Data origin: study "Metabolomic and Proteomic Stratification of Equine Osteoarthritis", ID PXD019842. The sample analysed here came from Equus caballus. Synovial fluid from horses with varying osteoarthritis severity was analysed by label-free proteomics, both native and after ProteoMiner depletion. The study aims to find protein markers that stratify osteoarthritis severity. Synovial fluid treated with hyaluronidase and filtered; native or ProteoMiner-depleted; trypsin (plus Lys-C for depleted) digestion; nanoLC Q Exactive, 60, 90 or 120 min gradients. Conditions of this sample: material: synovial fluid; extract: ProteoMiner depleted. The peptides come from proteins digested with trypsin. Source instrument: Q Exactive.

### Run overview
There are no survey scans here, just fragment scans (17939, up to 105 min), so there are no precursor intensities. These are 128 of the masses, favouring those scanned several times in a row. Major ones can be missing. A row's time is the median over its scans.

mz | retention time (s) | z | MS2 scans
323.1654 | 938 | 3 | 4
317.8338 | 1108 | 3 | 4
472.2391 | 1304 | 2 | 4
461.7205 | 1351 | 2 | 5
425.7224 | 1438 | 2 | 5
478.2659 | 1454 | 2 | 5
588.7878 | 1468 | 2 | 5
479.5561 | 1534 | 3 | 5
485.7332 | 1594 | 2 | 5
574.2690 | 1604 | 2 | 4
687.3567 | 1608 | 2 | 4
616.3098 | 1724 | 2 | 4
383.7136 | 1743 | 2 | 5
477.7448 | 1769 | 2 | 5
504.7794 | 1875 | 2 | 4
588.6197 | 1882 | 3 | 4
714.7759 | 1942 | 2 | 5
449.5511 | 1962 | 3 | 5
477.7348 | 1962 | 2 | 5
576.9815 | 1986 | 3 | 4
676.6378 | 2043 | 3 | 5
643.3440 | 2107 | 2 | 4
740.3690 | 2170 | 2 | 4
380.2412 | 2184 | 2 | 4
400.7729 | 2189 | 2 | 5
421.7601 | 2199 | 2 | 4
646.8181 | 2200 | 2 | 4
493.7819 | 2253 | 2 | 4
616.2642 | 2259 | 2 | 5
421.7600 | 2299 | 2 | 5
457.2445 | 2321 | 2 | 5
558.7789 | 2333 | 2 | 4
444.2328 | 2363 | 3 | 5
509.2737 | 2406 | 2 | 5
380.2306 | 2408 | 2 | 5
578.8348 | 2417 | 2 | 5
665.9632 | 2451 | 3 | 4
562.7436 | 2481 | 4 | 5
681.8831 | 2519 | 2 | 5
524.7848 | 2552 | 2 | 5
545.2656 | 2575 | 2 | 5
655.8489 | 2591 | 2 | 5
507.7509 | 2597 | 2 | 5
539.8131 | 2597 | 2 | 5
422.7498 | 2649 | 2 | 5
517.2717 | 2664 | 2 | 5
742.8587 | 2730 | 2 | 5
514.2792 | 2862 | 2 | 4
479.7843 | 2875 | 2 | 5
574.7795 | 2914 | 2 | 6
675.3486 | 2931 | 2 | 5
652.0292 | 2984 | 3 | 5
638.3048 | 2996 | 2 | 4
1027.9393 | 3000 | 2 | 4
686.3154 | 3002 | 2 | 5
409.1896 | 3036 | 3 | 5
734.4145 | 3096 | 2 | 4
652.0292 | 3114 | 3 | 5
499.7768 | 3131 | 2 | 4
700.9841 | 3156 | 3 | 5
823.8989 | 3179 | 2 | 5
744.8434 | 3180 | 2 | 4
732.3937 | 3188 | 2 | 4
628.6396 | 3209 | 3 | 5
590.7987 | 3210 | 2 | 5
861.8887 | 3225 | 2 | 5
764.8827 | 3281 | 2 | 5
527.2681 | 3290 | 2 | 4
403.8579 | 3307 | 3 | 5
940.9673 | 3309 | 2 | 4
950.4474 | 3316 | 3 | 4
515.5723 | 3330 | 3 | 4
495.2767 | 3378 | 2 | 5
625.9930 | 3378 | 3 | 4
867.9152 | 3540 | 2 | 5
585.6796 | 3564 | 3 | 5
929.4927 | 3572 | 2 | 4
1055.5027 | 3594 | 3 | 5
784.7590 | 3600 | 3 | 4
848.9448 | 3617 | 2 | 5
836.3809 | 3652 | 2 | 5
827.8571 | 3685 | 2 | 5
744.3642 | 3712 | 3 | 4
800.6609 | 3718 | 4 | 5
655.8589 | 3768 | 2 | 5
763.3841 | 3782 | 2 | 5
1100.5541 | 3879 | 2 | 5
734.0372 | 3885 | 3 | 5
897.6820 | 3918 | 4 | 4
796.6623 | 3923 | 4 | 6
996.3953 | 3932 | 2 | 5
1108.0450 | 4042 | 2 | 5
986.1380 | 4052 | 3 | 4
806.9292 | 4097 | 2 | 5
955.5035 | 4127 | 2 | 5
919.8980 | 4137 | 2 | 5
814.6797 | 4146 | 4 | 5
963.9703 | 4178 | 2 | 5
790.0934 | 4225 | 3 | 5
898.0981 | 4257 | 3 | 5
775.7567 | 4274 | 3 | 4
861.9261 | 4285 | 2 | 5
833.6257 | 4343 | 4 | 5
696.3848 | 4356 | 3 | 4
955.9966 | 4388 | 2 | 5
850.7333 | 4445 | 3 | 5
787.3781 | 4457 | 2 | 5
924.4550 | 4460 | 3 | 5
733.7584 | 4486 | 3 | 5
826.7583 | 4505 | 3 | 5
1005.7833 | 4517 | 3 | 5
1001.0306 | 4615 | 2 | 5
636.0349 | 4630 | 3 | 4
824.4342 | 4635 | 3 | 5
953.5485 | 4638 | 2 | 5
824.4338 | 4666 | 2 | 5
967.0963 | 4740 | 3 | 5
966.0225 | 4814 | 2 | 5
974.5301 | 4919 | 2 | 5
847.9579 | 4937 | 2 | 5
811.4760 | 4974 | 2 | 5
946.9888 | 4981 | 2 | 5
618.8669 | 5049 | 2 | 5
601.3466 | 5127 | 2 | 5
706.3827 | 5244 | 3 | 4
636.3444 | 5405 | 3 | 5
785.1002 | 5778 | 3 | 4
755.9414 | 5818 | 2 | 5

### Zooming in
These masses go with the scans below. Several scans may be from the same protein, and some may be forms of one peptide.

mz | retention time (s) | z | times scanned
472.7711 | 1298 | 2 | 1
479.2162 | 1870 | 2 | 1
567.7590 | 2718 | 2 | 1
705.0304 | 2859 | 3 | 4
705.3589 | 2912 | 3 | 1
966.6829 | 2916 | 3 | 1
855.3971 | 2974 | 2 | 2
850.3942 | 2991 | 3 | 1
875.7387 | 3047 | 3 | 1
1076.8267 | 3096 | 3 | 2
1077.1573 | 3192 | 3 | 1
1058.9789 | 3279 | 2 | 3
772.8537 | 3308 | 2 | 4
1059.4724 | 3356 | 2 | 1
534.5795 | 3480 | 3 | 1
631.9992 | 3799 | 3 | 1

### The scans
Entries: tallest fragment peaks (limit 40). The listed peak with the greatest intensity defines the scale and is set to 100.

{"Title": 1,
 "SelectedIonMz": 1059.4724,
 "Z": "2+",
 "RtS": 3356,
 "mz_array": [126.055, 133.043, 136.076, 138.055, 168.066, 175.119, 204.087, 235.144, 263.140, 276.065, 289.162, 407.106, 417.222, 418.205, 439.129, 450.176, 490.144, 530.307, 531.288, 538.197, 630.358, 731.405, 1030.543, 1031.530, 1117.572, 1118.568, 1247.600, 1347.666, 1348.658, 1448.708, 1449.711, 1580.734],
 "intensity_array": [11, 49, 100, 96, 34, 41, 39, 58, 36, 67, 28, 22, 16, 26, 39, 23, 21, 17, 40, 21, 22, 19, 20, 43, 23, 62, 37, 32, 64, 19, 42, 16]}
Interpretation: VYC(+57.02)DMTTESGGWTVIQ(+0.98)NR (75%); VYC(+57.02)DMTTESGGWTVIQN(+0.98)R (25%)
Too few site-determining ions to place the modification firmly.
Source protein: Fibrinogen beta chain (FGB, F6PH38)
Identified fragments, taking the likeliest candidate: 136.08 imm(Y), 276.07 internal-C(+57.02)D, 1348.66 y(12), 1118.57 y(10), 235.14 a(2), 133.04 imm(C(cam)), 1031.53 y(9), 1449.71 y(13), 175.12 y(1), 531.29 y(4), 439.13 internal-YC(+57.02)D, 1247.60 y(11), 263.14 b(2), 289.16 y(2), 418.21 y(3), 407.11 internal-C(+57.02)DM, 630.36 y(5), 538.20 b(4), 731.41 y(6), 1580.73 y(14)

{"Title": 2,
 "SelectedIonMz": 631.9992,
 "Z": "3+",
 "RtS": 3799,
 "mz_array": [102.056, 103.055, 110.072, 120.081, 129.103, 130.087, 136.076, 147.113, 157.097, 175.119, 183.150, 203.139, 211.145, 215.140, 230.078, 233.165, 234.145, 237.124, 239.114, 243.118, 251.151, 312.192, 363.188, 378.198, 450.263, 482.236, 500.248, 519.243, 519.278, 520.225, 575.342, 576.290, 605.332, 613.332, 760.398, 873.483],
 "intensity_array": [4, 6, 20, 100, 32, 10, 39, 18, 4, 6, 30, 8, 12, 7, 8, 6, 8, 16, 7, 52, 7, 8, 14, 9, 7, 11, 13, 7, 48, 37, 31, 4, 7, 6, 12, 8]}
Interpretation: IPITYDNGFLFIHTDK (90%)
Source protein: Complement C5 (C5, A0A9L0RMF3)
Identified fragments: 120.08 imm(F), 136.08 imm(Y), 129.10 y(1)-H2O, 183.15 a(2), 110.07 imm(H), 147.11 y(1), 363.19 y(3), 500.25 y(4), 760.40 y(6), 211.15 b(2), 482.24 y(4)-H2O, 130.09 y(1)-NH3, 230.08 internal-DN, 873.48 y(7), 312.19 internal-PIT, 251.15 internal-IH, 215.14 internal-IT, 239.11 internal-HT, 613.33 y(5)

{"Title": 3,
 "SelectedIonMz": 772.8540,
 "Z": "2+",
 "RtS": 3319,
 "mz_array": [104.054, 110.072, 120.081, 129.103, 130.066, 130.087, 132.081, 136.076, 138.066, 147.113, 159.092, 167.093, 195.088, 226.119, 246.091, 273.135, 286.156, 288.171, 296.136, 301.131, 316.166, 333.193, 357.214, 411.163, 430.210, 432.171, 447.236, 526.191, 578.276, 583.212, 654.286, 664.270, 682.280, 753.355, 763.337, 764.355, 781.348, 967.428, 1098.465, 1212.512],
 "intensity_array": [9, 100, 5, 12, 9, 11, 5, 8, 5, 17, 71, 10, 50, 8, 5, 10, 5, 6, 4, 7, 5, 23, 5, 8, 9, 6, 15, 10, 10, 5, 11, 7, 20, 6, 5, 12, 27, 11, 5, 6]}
Interpretation: HGTDDGVVWMNWK (99%)
Source protein: Fibrinogen beta chain (FGB, F6PH38)
Identified fragments: 110.07 imm(H), 159.09 imm(W), 195.09 b(2), 781.35 b(8), 333.19 y(2), 682.28 b(7), 147.11 y(1), 447.24 y(3), 129.10 y(1)-H2O, 764.36 y(5), 130.09 y(1)-NH3, 967.43 b(9), 654.29 a(7), 526.19 b(5), 273.14 internal-NW-CO, 578.28 y(4), 167.09 a(2), 430.21 y(3)-NH3, 104.05 imm(M), 411.16 b(4), 301.13 internal-NW, 664.27 b(7)-H2O, 432.17 internal-WMN, 1212.51 b(11), 753.36 a(8), 583.21 b(6), 286.16 internal-VW, 246.09 internal-MN, 316.17 y(2)-NH3, 763.34 b(8)-H2O, 1098.47 b(10), 296.14 b(3)

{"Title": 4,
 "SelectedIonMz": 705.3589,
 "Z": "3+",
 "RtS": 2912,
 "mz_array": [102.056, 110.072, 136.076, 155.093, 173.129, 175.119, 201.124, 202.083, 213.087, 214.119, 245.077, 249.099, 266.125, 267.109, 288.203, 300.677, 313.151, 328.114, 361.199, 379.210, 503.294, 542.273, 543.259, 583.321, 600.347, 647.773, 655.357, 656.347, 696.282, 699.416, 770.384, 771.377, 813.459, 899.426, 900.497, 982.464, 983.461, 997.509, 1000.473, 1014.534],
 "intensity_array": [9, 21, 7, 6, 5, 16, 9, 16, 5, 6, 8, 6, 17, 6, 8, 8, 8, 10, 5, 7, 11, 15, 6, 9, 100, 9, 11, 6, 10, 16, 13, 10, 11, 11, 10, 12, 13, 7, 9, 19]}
Interpretation: HQLYIDETVNSNVPTNIR isolated at M+1 (60%); HQLYIDETVN(+0.98)SNVPTNIR (10%); something unlisted (30%)
Source protein: Fibrinogen beta chain (FGB, F6PH38), if the peptide is right
Identified fragments, taking the likeliest candidate: 600.35 y(5), 110.07 imm(H), 1014.53 y(9), 266.13 b(2), 202.08 internal-NS, 175.12 y(1), 699.42 y(6), 542.27 b(4), 770.38 b(6), 983.46 b(8)-H2O iso1, 982.46 b(8)-H2O, 655.36 b(5), 813.46 y(7), 899.43 b(7), 503.29 y(4), 900.50 y(8), 102.06 imm(E), 583.32 y(5)-NH3, 201.12 internal-TV, 1000.47 b(8), 300.68 y(5)^2, 288.20 y(2), 313.15 internal-PTN, 245.08 internal-DE, 379.21 b(3), 997.51 y(9)-NH3, 136.08 imm(Y), 249.10 b(2)-NH3, 214.12 internal-VN, 361.20 b(3)-H2O, 173.13 internal-TV-CO

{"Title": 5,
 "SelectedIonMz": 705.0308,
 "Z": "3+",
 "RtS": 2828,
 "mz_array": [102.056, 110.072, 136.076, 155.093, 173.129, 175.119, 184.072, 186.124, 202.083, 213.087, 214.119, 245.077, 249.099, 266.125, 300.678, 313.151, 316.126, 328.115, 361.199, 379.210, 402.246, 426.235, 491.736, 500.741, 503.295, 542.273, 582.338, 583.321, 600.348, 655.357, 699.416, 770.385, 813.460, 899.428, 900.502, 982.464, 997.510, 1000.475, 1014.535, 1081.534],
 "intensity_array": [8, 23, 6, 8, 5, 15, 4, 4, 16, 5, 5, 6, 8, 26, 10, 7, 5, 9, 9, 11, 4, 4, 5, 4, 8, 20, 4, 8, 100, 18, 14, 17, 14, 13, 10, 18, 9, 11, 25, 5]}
Interpretation: HQLYIDETVNSNVPTNIR (99%)
Source protein: Fibrinogen beta chain (FGB, F6PH38)
Identified fragments: 600.35 y(5), 266.13 b(2), 1014.54 y(9), 110.07 imm(H), 542.27 b(4), 982.46 b(8)-H2O, 655.36 b(5), 770.39 b(6), 202.08 internal-NS, 175.12 y(1), 699.42 y(6), 813.46 y(7), 899.43 b(7), 379.21 b(3), 1000.48 b(8), 300.68 y(5)^2, 997.51 y(9)-NH3, 361.20 b(3)-H2O, 583.32 y(5)-NH3, 102.06 imm(E), 249.10 b(2)-NH3, 503.30 y(4), 313.15 internal-PTN, 245.08 internal-DE, 136.08 imm(Y), 316.13 internal-NSN, 491.74 b(8)-H2O^2, 1081.53 b(9)-H2O, 214.12 internal-VN, 184.07 internal-NS-H2O, 500.74 b(8)^2, 402.25 y(3), 186.12 internal-VN-CO, 582.34 y(5)-H2O, 426.24 internal-PTNI

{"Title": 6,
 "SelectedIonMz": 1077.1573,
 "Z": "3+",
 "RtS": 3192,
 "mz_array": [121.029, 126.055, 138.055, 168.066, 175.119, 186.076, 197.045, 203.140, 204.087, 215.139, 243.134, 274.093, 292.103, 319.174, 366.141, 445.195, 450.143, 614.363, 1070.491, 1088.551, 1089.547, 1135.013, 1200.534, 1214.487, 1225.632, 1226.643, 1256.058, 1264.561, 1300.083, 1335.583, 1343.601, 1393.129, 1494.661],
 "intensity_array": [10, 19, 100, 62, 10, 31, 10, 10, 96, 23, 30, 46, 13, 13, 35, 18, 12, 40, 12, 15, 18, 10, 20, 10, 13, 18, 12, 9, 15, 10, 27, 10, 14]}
Interpretation: LESDVSAQMEYC(+57.02)RN(+0.98)PC(+57.02)TVSC(+57.02)NIPVVSGR (65%); LESDVSAQMEYC(+57.02)RNPC(+57.02)TVSC(+57.02)N(+0.98)IPVVSGR (20%); something unlisted (15%)
Too few site-determining ions to place the modification firmly.
Source protein: Fibrinogen beta chain (FGB, F6PH38)
Identified fragments, taking the likeliest candidate: 614.36 y(6), 243.13 b(2), 1343.60 y(23)^2, 215.14 a(2), 1200.53 y(20)^2, 445.20 b(4), 1089.55 y(10) iso1, 1300.08 y(22)^2, 1088.55 y(10), 319.17 y(3), 1070.49 y(18)^2, 1256.06 y(21)-NH3^2, 1135.01 y(19)^2, 1393.13 y(24)^2, 175.12 y(1), 1264.56 y(21)^2

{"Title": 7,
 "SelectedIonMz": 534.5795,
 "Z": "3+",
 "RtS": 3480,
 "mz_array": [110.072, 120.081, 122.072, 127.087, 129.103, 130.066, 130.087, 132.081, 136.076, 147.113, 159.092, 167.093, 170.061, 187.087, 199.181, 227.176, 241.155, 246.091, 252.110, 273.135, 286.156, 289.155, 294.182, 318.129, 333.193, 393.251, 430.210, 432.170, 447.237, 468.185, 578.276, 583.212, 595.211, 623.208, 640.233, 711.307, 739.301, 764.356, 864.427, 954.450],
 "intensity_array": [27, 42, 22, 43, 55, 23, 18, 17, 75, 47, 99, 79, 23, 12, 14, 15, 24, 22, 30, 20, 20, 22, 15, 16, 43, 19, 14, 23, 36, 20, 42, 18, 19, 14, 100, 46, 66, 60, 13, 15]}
Interpretation: H(+57.02)GTDDGVVWMNWK (40%); (+57.02)-HGTDDGVVWMNWK (30%); something unlisted (30%)
Too few site-determining ions to place the modification firmly.
Source protein: Fibrinogen beta chain (FGB, F6PH38), if the peptide is right
Identified fragments, taking the likeliest candidate: 640.23 b(6), 159.09 imm(W), 167.09 a(1), 739.30 b(7), 764.36 y(5), 129.10 y(1)-H2O, 147.11 y(1), 711.31 a(7), 333.19 y(2), 578.28 y(4), 447.24 y(3), 252.11 b(2), 110.07 imm(H), 432.17 internal-WMN, 246.09 internal-MN, 286.16 internal-VW, 468.19 b(4), 130.09 y(1)-NH3, 583.21 b(5), 318.13 internal-WM, 430.21 y(3)-NH3

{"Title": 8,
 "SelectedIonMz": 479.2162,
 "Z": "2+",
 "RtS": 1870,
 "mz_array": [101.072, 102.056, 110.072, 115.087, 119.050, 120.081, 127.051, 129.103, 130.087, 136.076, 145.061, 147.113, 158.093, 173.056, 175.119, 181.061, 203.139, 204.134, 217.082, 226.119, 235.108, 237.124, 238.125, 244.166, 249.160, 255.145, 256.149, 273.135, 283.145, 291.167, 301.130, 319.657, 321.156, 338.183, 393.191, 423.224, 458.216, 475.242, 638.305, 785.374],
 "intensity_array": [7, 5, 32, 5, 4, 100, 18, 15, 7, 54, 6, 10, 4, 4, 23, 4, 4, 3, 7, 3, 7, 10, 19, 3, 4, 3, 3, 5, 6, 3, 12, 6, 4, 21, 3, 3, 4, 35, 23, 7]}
Interpretation: GDFYHYR (99%)
Source protein: Complement C5 (C5, A0A9L0RMF3)
Identified fragments: 120.08 imm(F), 136.08 imm(Y), 475.24 y(3), 110.07 imm(H), 638.31 y(4), 175.12 y(1), 338.18 y(2), 301.13 internal-YH, 785.37 y(5), 145.06 a(2), 319.66 y(4)^2, 273.14 internal-YH-CO, 173.06 b(2), 458.22 y(3)-NH3, 321.16 y(2)-NH3, 158.09 y(1)-NH3, 393.19 y(5)^2

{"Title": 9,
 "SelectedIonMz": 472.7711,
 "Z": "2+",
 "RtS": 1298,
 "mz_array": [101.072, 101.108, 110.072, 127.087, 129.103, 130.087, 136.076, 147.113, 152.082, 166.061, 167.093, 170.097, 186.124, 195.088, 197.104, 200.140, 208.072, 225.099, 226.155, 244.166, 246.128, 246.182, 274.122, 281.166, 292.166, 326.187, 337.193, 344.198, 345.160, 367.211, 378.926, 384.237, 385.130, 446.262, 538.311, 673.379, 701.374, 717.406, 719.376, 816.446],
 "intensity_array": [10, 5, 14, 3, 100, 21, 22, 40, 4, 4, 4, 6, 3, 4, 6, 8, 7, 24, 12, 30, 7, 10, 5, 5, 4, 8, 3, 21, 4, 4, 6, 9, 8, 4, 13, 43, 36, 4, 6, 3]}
Interpretation: (+57.02)-AVRPGYPK (70%); something unlisted (30%)
Source protein: Vitronectin (VTN, F6V881), if the peptide is right
Identified fragments: 129.10 y(1)-H2O, 673.38 a(6), 147.11 y(1), 701.37 b(6), 244.17 y(2), 136.08 imm(Y), 130.09 y(1)-NH3, 538.31 b(5), 226.16 y(2)-H2O, 101.07 a(1), 384.24 b(3), 200.14 a(2), 101.11 imm(K), 717.41 y(6), 367.21 b(3)-NH3

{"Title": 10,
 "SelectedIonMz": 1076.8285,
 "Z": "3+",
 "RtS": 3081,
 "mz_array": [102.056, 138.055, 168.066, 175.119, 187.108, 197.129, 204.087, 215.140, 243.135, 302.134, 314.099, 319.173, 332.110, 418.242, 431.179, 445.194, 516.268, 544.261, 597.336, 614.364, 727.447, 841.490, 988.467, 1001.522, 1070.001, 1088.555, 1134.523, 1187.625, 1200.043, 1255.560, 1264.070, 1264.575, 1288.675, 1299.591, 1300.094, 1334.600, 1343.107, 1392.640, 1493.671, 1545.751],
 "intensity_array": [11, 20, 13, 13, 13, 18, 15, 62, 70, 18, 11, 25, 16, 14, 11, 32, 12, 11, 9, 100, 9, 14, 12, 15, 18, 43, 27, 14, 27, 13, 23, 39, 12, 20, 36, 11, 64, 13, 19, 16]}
Interpretation: LESDVSAQMEYC(+57.02)RNPC(+57.02)TVSC(+57.02)NIPVVSGR (99%)
Source protein: Fibrinogen beta chain (FGB, F6PH38)
Identified fragments: 614.36 y(6), 243.14 b(2), 1343.11 y(23)^2, 215.14 a(2), 1088.56 y(10), 1264.58 y(21)^2 iso1, 1300.09 y(22)^2 iso1, 445.19 b(4), 1134.52 y(19)^2, 1200.04 y(20)^2, 319.17 y(3), 1264.07 y(21)^2, 1299.59 y(22)^2, 1493.67 y(26)^2, 1070.00 y(18)^2, 302.13 internal-SDV, 197.13 internal-PV, 1545.75 y(14), 332.11 internal-ESD, 1001.52 y(9), 1187.63 y(11), 841.49 y(8), 418.24 y(4), 1392.64 y(24)^2, 1255.56 y(21)-NH3^2, 187.11 internal-VS, 175.12 y(1), 516.27 a(5), 1288.68 y(12), 988.47 y(17)^2, 102.06 imm(E), 314.10 internal-ESD-H2O, 1334.60 y(23)-NH3^2, 431.18 internal-C(+57.02)RN, 544.26 b(5), 727.45 y(7), 597.34 y(6)-NH3

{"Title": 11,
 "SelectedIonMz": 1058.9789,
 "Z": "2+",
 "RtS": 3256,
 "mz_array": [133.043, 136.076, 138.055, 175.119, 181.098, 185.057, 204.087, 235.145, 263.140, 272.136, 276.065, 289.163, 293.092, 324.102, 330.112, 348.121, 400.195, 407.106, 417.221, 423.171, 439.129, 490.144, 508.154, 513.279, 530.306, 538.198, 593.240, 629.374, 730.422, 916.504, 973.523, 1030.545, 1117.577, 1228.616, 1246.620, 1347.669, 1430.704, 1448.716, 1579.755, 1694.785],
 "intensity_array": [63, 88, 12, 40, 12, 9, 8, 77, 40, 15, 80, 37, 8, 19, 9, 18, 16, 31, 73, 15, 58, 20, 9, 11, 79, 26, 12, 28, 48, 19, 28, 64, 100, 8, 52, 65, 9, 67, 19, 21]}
Interpretation: VYC(+57.02)DMTTESGGWTVIQNR (99%)
Source protein: Fibrinogen beta chain (FGB, F6PH38)
Identified fragments: 1117.58 y(10), 136.08 imm(Y), 276.07 internal-C(+57.02)D, 530.31 y(4), 235.15 a(2), 417.22 y(3), 1448.72 y(13), 1347.67 y(12), 1030.55 y(9), 133.04 imm(C(cam)), 439.13 internal-YC(+57.02)D, 1246.62 y(11), 730.42 y(6), 263.14 b(2), 175.12 y(1), 289.16 y(2), 407.11 internal-C(+57.02)DM, 629.37 y(5), 973.52 y(8), 538.20 b(4), 1694.79 y(15), 324.10 internal-YC(+57.02), 1579.76 y(14), 916.50 y(7), 348.12 internal-DMT, 400.20 y(3)-NH3, 423.17 b(3), 272.14 y(2)-NH3, 513.28 y(4)-NH3, 508.15 internal-C(+57.02)DMT, 1430.70 y(13)-H2O, 330.11 internal-DMT-H2O, 1228.62 y(11)-H2O

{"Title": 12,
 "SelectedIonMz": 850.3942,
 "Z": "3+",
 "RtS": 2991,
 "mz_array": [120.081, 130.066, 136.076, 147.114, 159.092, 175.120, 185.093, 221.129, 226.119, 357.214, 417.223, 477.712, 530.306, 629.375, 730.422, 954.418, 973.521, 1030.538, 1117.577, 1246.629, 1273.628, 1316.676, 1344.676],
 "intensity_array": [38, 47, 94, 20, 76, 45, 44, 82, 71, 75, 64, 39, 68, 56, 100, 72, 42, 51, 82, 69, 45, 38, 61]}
Compared with scan 11, this peptide measures about 432.22 Da heavier. Shared peaks include scan 11's y(1), y(4), y(5), y(6), y(8), y(9), y(10) and y(11).
Interpretation: PYRVYC(+57.02)DM(+15.99)TTESGGWTVIQNR (99%)
Source protein: Fibrinogen beta chain (FGB, F6PH38)
Identified fragments: 730.42 y(6), 136.08 imm(Y), 1117.58 y(10), 159.09 imm(W), 954.42 b(7), 1246.63 y(11), 530.31 y(4), 417.22 b(3), 629.38 y(5), 1030.54 y(9), 175.12 y(1), 973.52 y(8), 477.71 b(7)^2

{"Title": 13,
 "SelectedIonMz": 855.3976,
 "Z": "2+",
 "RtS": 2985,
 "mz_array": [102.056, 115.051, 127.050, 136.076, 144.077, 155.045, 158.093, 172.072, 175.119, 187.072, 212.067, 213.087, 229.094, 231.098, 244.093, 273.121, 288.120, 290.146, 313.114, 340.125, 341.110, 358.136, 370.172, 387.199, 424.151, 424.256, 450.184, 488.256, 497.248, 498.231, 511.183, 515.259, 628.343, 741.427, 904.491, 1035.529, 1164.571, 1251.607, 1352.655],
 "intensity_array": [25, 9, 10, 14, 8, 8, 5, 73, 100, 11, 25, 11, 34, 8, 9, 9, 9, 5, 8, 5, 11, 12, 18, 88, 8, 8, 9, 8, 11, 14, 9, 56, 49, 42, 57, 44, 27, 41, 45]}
Interpretation: NGGETSEMYLIQPDR (99%)
Source protein: Fibrinogen beta chain (FGB, F6PH38)
Identified fragments: 175.12 y(1), 387.20 y(3), 172.07 b(2), 904.49 y(7), 515.26 y(4), 628.34 y(5), 1352.66 y(11), 1035.53 y(8), 741.43 y(6), 1251.61 y(10), 229.09 b(3), 1164.57 y(9), 212.07 b(3)-NH3, 102.06 imm(E), 370.17 y(3)-NH3, 498.23 y(4)-NH3, 136.08 imm(Y), 358.14 b(4), 213.09 internal-PD, 341.11 b(4)-NH3, 497.25 y(4)-H2O, 187.07 internal-GE, 288.12 internal-GET, 115.05 internal-GG, 244.09 internal-GGE, 273.12 y(2)-NH3, 511.18 internal-SEMY, 155.05 b(2)-NH3, 144.08 a(2), 231.10 internal-ET, 340.13 b(4)-H2O, 158.09 y(1)-NH3, 290.15 y(2)

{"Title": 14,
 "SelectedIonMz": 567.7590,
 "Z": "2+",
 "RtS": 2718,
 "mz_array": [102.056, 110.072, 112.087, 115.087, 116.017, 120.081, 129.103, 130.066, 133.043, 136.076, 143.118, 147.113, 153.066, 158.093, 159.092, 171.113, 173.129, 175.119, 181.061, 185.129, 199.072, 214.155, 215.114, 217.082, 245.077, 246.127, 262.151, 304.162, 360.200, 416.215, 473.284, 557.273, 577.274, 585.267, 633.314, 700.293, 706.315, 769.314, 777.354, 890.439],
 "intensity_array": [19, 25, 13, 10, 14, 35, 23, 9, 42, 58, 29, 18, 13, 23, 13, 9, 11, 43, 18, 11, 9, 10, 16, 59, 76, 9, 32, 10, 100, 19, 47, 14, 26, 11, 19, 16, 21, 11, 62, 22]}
Interpretation: DEIAEWESR (99%)
Source protein: Sorting nexin-1 (SNX1, A0A5F5PGU1)
Identified fragments: 245.08 b(2), 777.35 y(6), 217.08 a(2), 175.12 y(1), 262.15 y(2), 577.27 y(4), 158.09 y(1)-NH3, 890.44 y(7), 706.32 y(5), 102.06 imm(E), 159.09 imm(W), 112.09 imm(R-NH3)

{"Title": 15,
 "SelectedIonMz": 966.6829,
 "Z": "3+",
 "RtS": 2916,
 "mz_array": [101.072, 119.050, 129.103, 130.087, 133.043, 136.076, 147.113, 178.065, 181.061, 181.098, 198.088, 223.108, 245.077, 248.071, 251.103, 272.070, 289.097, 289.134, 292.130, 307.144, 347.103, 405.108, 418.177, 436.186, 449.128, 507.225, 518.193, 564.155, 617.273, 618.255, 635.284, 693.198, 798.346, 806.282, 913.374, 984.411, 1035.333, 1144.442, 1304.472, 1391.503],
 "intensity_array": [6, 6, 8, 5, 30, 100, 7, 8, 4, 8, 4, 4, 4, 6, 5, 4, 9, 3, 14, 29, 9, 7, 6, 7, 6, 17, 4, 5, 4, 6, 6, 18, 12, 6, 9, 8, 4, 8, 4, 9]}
Interpretation: C(+57.02)QC(+57.02)DELC(+57.02)SYYQSC(+57.02)C(+57.02)ADYQAEC(+57.02)K (99%)
Source protein: Vitronectin (VTN, F6V881)
Identified fragments: 136.08 imm(Y), 133.04 a(1), 307.14 y(2), 693.20 b(5), 507.23 y(4), 292.13 internal-YQ, 798.35 y(6), 1391.50 y(11), 289.10 b(2), 913.37 y(7), 347.10 internal-C(+57.02)AD, 1144.44 y(9), 984.41 y(8), 129.10 y(1)-H2O, 436.19 y(3), 405.11 internal-C(+57.02)DE, 147.11 y(1), 635.28 y(5), 418.18 y(3)-H2O, 618.26 y(5)-NH3, 101.07 imm(Q), 449.13 b(3), 248.07 internal-C(+57.02)S, 806.28 b(6), 251.10 internal-SY, 564.16 b(4), 130.09 y(1)-NH3, 272.07 b(2)-NH3, 223.11 internal-SY-CO, 1035.33 b(8)-H2O, 518.19 internal-C(+57.02)DEL, 1304.47 y(10), 617.27 y(5)-H2O, 245.08 internal-DE, 289.13 y(2)-H2O

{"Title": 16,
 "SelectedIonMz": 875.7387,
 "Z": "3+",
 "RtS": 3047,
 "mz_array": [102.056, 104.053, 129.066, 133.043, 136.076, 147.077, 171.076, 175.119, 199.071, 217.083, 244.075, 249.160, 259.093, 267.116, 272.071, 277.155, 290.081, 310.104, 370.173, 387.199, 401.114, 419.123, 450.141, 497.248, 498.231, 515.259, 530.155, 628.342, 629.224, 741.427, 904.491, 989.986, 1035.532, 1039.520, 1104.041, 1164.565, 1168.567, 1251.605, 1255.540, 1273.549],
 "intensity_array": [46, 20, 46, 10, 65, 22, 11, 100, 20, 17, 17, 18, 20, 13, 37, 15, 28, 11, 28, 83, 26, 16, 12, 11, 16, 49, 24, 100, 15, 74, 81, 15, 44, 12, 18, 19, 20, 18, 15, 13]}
Compared with scan 13, the neutral mass is about 915.41 Da heavier. The peaks in common include scan 13's y(3), y(4), y(5), y(6), y(7), y(8), y(9) and y(10). Shifted by that mass: that scan's b(4) to 1273.55 (b(11) here).
Interpretation: EC(+57.02)EEVIRNGGETSEMYLIQPDR (99%)
Source protein: Fibrinogen beta chain (FGB, F6PH38)
Identified fragments: 628.34 y(5), 175.12 y(1), 387.20 y(3), 904.49 y(7), 741.43 y(6), 136.08 imm(Y), 515.26 y(4), 102.06 a(1), 1035.53 y(8), 272.07 b(2)-H2O, 370.17 y(3)-NH3, 290.08 b(2), 401.11 b(3)-H2O, 530.16 b(4)-H2O, 104.05 imm(M), 259.09 internal-EE, 199.07 internal-SE-H2O, 1168.57 y(20)^2, 1164.57 y(9), 1104.04 y(19)^2, 1251.61 y(10), 249.16 internal-YL-CO, 217.08 internal-SE, 498.23 y(4)-NH3, 419.12 b(3), 629.22 b(5)-H2O, 989.99 y(17)^2, 1255.54 b(11)-H2O, 277.16 internal-YL, 1273.55 b(11), 1039.52 y(18)^2, 497.25 y(4)-H2O, 133.04 imm(C(cam))

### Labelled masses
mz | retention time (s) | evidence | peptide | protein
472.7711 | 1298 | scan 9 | (+57.02)-AVRPGYPK (uncertain) | VTN, if the peptide is right
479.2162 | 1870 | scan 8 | GDFYHYR | Complement C5 (A0A9L0RMF3)
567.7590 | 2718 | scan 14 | DEIAEWESR | SNX1
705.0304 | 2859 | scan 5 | HQLYIDETVNSNVPTNIR | FGB
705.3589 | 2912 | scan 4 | HQLYIDETVNSNVPTNIR isolated at M+1 (uncertain) | FGB, if the peptide is right
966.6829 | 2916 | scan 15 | C(+57.02)QC(+57.02)DELC(+57.02)SYYQSC(+57.02)C(+57.02)ADYQAEC(+57.02)K | VTN
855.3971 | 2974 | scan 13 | NGGETSEMYLIQPDR | FGB
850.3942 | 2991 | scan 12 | PYRVYC(+57.02)DM(+15.99)TTESGGWTVIQNR | FGB
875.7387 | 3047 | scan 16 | EC(+57.02)EEVIRNGGETSEMYLIQPDR | FGB
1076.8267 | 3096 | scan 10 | LESDVSAQMEYC(+57.02)RNPC(+57.02)TVSC(+57.02)NIPVVSGR | FGB
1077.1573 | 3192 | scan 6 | LESDVSAQMEYC(+57.02)RN(+0.98)PC(+57.02)TVSC(+57.02)NIPVVSGR (site uncertain) | FGB
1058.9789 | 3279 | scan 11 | VYC(+57.02)DMTTESGGWTVIQNR | FGB
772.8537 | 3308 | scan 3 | HGTDDGVVWMNWK | FGB
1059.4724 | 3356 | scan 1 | VYC(+57.02)DMTTESGGWTVIQ(+0.98)NR (site uncertain) | FGB
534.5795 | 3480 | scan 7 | H(+57.02)GTDDGVVWMNWK (only a guess) | FGB, if the peptide is right
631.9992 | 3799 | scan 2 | IPITYDNGFLFIHTDK | Complement C5 (A0A9L0RMF3)

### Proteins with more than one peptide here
- Scans 1, 3, 5, 6, 10, 11, 12, 13 and 16: 7 peptides of Fibrinogen beta chain (FGB, F6PH38). These scans cover residues 183-200, 216-265, 269-289 and 463-475 of its 495 residues. Scans 4 and 7 may belong here too.
- Scans 2 and 8: 2 peptides of Complement C5 (C5, A0A9L0RMF3). These scans cover residues 117-132 and 1321-1327 of its 1679 residues.